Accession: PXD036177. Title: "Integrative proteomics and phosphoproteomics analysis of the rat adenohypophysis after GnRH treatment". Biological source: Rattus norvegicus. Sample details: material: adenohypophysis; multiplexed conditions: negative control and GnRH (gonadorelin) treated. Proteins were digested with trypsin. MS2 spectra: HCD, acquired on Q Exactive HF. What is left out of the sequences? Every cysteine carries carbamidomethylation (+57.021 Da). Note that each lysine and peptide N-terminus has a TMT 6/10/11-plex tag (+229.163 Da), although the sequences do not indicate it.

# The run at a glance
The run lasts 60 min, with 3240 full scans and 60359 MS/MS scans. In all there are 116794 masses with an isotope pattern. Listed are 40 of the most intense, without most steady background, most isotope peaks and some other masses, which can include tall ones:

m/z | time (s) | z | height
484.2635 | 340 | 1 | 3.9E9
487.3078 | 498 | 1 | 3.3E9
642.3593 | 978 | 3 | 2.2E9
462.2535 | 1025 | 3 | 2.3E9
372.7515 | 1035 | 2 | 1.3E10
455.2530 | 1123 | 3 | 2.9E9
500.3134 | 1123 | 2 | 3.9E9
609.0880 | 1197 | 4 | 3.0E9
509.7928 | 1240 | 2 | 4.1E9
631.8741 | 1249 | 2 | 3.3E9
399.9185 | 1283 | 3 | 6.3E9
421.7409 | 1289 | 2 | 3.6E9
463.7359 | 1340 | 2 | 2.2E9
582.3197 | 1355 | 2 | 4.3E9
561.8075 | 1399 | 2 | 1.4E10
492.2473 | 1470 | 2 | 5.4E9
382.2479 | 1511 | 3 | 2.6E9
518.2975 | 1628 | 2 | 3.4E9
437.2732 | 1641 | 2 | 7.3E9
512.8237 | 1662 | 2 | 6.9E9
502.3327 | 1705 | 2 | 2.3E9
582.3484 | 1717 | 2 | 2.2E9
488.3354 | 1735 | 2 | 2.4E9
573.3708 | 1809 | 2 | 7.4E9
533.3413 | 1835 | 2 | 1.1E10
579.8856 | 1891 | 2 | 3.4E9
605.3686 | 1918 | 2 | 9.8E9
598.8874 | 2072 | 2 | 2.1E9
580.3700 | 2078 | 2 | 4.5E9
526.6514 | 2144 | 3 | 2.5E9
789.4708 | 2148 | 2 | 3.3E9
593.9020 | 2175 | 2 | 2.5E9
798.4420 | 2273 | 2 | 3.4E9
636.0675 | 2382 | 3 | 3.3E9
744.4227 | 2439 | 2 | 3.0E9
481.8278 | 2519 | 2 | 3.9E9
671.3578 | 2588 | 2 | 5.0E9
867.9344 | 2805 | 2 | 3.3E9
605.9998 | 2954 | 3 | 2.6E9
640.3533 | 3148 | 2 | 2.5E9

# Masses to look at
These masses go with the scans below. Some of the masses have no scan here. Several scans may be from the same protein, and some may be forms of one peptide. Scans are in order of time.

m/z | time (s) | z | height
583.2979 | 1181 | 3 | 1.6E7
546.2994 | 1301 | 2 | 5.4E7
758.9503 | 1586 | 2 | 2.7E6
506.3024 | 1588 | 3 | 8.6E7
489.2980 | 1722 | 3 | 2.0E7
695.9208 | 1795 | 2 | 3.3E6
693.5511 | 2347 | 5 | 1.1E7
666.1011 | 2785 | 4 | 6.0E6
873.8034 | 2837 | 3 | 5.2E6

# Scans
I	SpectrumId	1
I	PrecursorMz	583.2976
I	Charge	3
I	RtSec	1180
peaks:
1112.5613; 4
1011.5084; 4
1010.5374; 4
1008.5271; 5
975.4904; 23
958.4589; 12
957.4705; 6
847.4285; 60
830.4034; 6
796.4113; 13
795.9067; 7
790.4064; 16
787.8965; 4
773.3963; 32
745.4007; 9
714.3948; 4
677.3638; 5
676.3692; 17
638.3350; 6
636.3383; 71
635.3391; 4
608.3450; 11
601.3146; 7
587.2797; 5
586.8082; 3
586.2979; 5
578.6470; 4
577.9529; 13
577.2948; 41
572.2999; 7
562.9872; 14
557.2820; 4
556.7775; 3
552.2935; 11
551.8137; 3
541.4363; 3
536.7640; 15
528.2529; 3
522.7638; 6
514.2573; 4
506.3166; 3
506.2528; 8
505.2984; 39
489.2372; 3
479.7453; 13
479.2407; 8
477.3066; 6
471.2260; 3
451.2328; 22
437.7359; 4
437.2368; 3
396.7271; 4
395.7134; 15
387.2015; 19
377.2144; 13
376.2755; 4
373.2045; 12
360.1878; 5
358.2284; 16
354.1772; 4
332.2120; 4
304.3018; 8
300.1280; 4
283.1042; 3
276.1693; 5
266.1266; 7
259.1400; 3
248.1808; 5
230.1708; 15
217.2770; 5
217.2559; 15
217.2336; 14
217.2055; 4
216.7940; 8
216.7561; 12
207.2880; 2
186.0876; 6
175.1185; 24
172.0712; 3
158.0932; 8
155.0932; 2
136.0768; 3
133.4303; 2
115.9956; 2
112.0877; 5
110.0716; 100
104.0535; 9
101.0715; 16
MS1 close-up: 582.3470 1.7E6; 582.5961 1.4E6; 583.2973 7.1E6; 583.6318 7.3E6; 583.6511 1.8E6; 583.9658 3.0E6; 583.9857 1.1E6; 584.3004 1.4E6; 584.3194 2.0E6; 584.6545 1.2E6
Assigned peaks:
- 101.0715: immonium Q
- 104.0535: immonium M
- 110.0716: immonium H
- 112.0877: immonium R-NH3
- 158.0932: y1-NH3
- 172.0712: internal GN
- 175.1185: y1
- 186.0876: internal QG
- 230.1708: cleaved tag
- 259.1400: y2-NH3
- 266.1266: internal HQ
- 276.1693: y2
- 300.1280: internal QGN
- 358.2284: b1
- 360.1878: y3-NH3
- 377.2144: y3
- 387.2015: b4^2+
- 395.7134: y7^2+
- 451.2328: b5^2+
- 471.2260: b6-NH3^2+
- 477.3066: a2
- 479.2407: y9-H2O^2+
- 479.7453: b6^2+
- 489.2372: y4-NH3
- 505.2984: b2
- 506.2528: y4
- 528.2529: b7-NH3^2+
- 536.7640: b7^2+
- 556.7775: y10^2+
- 557.2820: y10^2+ M+1
- 577.2948: y5
- 586.2979: b8^2+
- 608.3450: a3
- 636.3383: b3
- 676.3692: y6
- 745.4007: a4
- 773.3963: b4
- 790.4064: y7
- 830.4034: y8-NH3
- 847.4285: y8
- 957.4705: y9-H2O
- 975.4904: y9
- 1112.5613: y10
Peptide matches: {"QFMHQGNVAETTR": "99%"}

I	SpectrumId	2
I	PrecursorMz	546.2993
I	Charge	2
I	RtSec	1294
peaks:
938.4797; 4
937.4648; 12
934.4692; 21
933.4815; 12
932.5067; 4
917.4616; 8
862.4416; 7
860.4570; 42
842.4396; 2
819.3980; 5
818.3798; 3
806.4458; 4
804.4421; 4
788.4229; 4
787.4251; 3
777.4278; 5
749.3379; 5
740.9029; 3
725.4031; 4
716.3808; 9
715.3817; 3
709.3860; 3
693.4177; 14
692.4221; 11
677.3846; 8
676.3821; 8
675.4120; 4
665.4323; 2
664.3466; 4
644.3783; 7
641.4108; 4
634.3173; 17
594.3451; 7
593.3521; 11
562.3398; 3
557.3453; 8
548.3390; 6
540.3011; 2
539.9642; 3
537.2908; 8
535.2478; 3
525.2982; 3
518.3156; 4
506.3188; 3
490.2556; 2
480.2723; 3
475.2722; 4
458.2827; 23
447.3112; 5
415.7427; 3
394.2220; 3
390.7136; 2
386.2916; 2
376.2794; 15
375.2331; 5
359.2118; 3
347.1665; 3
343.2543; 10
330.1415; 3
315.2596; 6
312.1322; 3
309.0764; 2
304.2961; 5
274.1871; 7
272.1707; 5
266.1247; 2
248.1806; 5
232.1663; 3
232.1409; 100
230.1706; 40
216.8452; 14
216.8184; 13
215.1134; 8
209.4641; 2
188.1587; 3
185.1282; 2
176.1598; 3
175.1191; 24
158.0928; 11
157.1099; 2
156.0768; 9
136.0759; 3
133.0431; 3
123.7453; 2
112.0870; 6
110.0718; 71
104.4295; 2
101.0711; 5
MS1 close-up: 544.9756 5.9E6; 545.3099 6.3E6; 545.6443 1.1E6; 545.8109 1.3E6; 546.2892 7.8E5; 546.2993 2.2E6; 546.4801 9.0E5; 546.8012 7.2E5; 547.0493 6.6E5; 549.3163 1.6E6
Assigned peaks:
- 112.0870: immonium R-NH3
- 157.1099: y1-H2O
- 158.0928: y1-NH3
- 175.1191: y1
- 215.1134: y2-NH3
- 230.1706: cleaved tag
- 232.1409: y2
- 315.2596: a1
- 330.1415: y3-NH3
- 343.2543: b1
- 347.1665: y3
- 458.2827: b2
- 535.2478: y5
- 537.2908: p-H2O^2+
- 557.3453: b3
- 634.3173: y6
- 644.3783: b4
- 749.3379: y7
- 842.4396: b6-H2O
- 860.4570: b6
Peptide matches: {"IDVSTDGR": "99%"}
Further peaks fit a co-eluting peptide: LYSVHQEGNK/3 at m/z 544.98, with b2 506.3188, b3 593.3521, y4 676.3821, b4 692.4221, y5 804.4421

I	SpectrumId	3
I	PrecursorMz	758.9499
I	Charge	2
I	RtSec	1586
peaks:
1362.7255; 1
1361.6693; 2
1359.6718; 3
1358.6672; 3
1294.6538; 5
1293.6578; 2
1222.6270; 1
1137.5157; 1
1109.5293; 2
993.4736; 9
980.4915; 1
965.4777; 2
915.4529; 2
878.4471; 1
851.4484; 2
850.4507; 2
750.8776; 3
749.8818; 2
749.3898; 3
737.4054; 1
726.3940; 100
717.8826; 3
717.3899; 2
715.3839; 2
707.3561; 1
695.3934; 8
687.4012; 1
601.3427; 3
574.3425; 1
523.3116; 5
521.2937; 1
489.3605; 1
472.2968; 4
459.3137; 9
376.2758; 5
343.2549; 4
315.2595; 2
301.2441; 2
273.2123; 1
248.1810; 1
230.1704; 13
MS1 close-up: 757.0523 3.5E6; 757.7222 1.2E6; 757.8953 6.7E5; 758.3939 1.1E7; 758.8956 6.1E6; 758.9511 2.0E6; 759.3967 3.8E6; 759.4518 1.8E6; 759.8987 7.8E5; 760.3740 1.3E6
Assigned peaks:
- 230.1704: cleaved tag
- 376.2758: y1
- 489.3605: y2
- 521.2937: b2
- 707.3561: b4
- 915.4529: b6
Peptide matches: {"YQGEHALLK": "90%"}
Further peaks fit a co-eluting peptide: LEENYDM(ox)K/2 at m/z 758.39, with b2 472.2968, y2 523.3116, b3 601.3427, b4 715.3839, b5 878.4471, b6 993.4736

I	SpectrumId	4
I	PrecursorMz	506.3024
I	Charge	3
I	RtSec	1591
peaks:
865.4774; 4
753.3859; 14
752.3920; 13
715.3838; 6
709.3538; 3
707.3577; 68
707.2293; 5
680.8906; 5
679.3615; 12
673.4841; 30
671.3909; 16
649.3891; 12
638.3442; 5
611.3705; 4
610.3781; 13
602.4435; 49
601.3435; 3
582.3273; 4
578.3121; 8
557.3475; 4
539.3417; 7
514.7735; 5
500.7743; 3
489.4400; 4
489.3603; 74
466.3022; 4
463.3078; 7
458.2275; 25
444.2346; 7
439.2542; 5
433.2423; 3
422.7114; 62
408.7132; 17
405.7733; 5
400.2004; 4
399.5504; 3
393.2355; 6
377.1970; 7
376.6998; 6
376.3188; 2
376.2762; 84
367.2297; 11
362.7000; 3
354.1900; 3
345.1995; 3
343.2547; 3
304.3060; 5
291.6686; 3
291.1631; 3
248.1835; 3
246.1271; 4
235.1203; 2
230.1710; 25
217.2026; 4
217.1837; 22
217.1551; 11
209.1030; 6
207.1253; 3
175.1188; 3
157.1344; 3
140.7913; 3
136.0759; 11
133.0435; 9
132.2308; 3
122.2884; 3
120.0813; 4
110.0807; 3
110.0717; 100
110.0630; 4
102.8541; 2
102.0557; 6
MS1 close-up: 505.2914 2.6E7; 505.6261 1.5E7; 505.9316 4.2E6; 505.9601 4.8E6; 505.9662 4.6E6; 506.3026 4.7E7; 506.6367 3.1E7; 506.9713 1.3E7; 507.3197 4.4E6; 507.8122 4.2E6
Same neutral mass as scan 3, in a different charge state and at about the same time. Recurring here: scan 3's b4, y1 and y2.
Assigned peaks:
- 102.0557: immonium E
- 110.0717: immonium H
- 136.0759: immonium Y
- 209.1030: internal HA
- 230.1710: cleaved tag
- 376.2762: y1
- 393.2355: b1
- 405.7733: y5^2+
- 422.7114: b5^2+
- 458.2275: b6^2+
- 489.3603: y2
- 514.7735: b7^2+
- 578.3121: b3
- 602.4435: y3
- 673.4841: y4
- 679.3615: a4
- 707.3577: b4
Peptide matches: {"YQGEHALLK": "99%"}

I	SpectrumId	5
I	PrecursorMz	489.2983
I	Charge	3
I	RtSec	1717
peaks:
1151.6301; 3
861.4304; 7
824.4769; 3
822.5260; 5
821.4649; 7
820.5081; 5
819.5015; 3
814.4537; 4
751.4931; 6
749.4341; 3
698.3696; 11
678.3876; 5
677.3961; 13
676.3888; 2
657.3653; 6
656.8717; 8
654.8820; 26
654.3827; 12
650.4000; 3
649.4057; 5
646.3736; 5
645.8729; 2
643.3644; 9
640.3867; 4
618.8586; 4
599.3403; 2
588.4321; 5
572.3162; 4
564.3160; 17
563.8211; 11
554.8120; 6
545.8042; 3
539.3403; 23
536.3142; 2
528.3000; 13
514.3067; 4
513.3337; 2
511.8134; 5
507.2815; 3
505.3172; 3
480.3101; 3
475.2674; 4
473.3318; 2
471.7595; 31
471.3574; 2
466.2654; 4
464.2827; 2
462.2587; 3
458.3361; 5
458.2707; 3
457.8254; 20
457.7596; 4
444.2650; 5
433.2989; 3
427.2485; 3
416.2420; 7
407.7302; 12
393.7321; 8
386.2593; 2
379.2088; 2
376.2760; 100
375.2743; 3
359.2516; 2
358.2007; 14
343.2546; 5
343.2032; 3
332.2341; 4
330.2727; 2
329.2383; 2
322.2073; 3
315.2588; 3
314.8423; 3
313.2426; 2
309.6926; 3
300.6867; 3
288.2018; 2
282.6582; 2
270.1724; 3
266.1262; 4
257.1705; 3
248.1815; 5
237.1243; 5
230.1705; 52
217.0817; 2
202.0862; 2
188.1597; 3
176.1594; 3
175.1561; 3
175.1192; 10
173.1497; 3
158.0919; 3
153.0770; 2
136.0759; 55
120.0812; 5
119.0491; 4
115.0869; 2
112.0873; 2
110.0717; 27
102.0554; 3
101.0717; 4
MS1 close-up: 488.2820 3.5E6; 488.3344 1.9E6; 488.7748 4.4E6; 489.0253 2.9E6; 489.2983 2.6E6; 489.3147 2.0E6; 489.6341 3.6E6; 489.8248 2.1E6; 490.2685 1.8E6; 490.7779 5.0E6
Assigned peaks:
- 112.0873: immonium R-NH3
- 136.0759: immonium Y
- 230.1705: cleaved tag
- 300.6867: b3^2+
- 329.2383: b1
- 358.2007: b4^2+
- 359.2516: y1-NH3
- 376.2760: y1
- 444.2650: b2
- 511.8134: y6^2+
- 545.8042: b7^2+
- 588.4321: y3
- 698.3696: b4-NH3
- 751.4931: y4
- 861.4304: b5-NH3
Peptide matches: {"VDRDYVLK": "98%"}

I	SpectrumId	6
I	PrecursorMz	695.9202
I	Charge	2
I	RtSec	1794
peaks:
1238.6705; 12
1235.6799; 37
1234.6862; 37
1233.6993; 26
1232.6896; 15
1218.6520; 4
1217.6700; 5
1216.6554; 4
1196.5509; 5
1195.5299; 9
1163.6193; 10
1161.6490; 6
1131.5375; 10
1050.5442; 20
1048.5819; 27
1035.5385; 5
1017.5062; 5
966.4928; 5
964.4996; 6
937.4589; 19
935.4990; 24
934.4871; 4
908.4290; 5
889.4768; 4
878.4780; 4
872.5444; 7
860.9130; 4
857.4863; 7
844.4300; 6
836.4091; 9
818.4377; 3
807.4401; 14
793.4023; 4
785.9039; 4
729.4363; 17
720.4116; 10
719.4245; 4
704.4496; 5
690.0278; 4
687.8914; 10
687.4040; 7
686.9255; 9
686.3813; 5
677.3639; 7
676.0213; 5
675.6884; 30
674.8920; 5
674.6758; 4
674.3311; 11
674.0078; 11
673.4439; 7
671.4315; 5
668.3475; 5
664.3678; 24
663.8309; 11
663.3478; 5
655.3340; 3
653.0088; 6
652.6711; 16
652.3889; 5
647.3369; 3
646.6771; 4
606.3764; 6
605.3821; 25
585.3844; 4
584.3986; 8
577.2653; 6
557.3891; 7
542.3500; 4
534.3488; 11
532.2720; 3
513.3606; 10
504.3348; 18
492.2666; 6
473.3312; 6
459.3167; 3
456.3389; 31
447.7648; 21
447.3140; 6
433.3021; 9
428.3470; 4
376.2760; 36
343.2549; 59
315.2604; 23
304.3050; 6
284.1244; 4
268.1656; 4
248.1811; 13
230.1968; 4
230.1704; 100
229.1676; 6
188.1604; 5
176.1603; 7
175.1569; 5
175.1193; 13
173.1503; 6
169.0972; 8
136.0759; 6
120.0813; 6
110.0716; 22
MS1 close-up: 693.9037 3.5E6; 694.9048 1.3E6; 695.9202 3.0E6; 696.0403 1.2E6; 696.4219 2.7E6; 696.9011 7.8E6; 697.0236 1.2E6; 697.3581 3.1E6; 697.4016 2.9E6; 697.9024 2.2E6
Assigned peaks:
- 230.1704: cleaved tag
- 315.2604: a1
- 343.2549: b1
- 376.2760: y1
- 428.3470: a2
- 433.3021: y2
- 456.3389: b2
- 513.3606: b3
- 534.3488: y3
- 584.3986: b4
- 671.4315: b5
- 687.4040: p-NH3^2+
- 720.4116: y5
- 807.4401: y6
- 857.4863: b7
- 878.4780: y7
- 935.4990: y8
- 1048.5819: y9
Peptide matches: {"ILGASGETGK": "99%"}

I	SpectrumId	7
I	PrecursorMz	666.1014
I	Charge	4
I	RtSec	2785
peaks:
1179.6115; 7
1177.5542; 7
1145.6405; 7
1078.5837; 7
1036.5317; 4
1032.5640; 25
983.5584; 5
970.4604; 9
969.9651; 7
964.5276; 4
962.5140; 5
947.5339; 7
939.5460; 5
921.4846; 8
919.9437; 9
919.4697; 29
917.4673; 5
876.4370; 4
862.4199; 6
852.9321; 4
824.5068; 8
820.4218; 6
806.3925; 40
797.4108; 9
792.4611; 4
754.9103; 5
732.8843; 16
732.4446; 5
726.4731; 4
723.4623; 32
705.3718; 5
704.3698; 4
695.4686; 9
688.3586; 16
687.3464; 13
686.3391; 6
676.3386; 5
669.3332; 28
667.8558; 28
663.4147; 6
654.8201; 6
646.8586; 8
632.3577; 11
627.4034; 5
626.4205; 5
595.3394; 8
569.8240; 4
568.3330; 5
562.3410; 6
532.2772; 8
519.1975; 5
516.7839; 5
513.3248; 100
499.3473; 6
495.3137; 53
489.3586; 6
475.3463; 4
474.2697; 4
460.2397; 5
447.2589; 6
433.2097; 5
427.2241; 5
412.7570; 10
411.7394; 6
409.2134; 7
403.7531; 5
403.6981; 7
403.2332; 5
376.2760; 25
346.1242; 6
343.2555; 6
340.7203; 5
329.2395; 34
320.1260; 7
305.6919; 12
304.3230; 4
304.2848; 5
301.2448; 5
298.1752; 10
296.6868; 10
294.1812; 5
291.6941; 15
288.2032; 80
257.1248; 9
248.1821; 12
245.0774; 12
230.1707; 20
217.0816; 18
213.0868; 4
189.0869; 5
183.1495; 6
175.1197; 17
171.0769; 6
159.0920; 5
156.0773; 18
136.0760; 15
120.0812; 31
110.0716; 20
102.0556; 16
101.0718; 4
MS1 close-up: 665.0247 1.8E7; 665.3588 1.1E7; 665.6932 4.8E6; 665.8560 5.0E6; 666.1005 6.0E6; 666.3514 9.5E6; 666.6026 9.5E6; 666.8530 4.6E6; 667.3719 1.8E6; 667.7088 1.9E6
Assigned peaks:
- 102.0556: immonium E
- 110.0716: immonium H
- 120.0812: immonium F
- 175.1197: y1
- 189.0869: internal TD-CO
- 217.0816: internal TD
- 230.1707: cleaved tag
- 245.0774: internal DE
- 288.2032: y2
- 298.1752: internal SPL
- 301.2448: a1
- 320.1260: internal GDF
- 329.2395: b1
- 346.1242: internal TDE
- 403.2332: y3
- 403.6981: y6^2+
- 433.2097: internal GDFI
- 460.2397: y7^2+
- 495.3137: b3-H2O
- 513.3248: b3
- 516.7839: y8^2+
- 519.1975: internal HHED
- 532.2772: y4
- 646.8586: y10^2+
- 669.3332: y5
- 695.4686: a5
- 704.3698: y11^2+
- 723.4623: b5
- 732.8843: y12^2+
- 797.4108: y13^2+
- 806.3925: y6
- 824.5068: b6
- 852.9321: y14-H2O^2+
- 919.4697: y7
- 939.5460: b7
- 969.9651: y16^2+
- 970.4604: y16^2+ M+1
- 1032.5640: y8
- 1145.6405: y9
- 1179.6115: b9-H2O
Peptide matches: {"VPSPLTDEEGDFILIHHEDLR": "99%"}

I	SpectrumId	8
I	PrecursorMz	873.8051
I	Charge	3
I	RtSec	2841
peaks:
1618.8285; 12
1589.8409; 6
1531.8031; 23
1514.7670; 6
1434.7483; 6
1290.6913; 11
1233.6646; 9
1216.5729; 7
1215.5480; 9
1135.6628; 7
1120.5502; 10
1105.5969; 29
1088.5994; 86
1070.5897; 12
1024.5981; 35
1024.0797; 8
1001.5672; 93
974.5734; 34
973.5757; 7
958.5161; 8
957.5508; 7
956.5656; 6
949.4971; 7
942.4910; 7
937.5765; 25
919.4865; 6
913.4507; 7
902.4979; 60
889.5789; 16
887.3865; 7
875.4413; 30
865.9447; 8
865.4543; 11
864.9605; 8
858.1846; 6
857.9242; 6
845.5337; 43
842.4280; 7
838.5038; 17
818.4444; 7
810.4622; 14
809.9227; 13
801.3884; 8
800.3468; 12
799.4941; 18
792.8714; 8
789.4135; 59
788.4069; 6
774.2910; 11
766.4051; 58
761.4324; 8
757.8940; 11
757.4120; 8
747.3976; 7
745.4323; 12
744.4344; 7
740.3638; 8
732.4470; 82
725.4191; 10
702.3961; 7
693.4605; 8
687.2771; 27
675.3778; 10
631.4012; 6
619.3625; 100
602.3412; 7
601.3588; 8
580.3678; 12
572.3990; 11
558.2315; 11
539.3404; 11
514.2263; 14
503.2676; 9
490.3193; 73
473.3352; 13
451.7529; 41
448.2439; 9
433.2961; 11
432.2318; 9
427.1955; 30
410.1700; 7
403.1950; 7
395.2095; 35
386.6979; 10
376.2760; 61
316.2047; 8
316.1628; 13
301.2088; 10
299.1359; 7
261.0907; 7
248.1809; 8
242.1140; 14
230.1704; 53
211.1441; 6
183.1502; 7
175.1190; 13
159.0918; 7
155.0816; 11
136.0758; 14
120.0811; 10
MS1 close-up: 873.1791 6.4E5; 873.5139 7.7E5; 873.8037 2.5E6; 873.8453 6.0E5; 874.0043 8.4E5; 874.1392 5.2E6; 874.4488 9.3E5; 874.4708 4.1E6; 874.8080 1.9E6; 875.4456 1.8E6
Assigned peaks:
- 155.0816: internal PG
- 230.1704: cleaved tag
- 242.1140: internal SPG
- 261.0907: internal ME
- 299.1359: internal PGSG
- 301.2088: b1
- 376.2760: y1
- 427.1955: internal PGSGQ
- 448.2439: b2
- 490.3193: y2
- 558.2315: internal PGSGQM
- 602.3412: y3-NH3
- 619.3625: y3
- 675.3778: b4
- 725.4191: b5-CH4SO
- 732.4470: y4
- 757.8940: y12-NH3^2+
- 766.4051: y12^2+
- 789.4135: b5
- 809.9227: y13^2+
- 838.5038: b6-CH4SO
- 845.5337: y5
- 902.4979: b6
- 956.5656: y6-H2O
- 957.5508: y6-NH3
- 973.5757: a7
- 974.5734: y6
- 1001.5672: b7
- 1024.5981: b8-CH4SO
- 1070.5897: b8-H2O
- 1088.5994: b8
- 1233.6646: y8
- 1290.6913: y9
- 1434.7483: y11
- 1531.8031: y12
- 1618.8285: y13
Peptide matches: {"AM(ox)LNNLVSPGSGQMELLENK": "99%"}

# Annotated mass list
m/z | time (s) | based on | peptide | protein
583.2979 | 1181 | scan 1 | QFMHQGNVAETTR | Cc2d1b
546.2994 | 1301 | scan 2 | IDVSTDGR | Trnt1
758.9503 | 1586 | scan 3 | YQGEHALLK | Trnt1
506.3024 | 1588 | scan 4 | YQGEHALLK | Trnt1
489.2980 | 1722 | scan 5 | VDRDYVLK | Htatip2
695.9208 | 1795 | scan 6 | ILGASGETGK | Htatip2
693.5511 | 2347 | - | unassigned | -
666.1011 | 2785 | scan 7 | VPSPLTDEEGDFILIHHEDLR | Cc2d1b
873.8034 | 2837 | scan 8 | AM(ox)LNNLVSPGSGQMELLENK | Htatip2

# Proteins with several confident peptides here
- Scans 1 and 7: 2 peptides of Coiled-coil and C2 domain-containing protein 1B (Cc2d1b, Q5FVK6). These scans cover residues 583-603 and 632-644 of its 850 residues.
- Scans 2, 3 and 4: 2 peptides of CCA tRNA nucleotidyltransferase 1, mitochondrial (Trnt1, Q4VBH2). These scans cover residues 127-134 and 368-376 of its 434 residues.
- Scans 5, 6 and 8: 3 peptides of Protein HTATIP2 (Htatip2, B0BNF8). These scans cover residues 23-32, 107-114 and 209-228 of its 242 residues.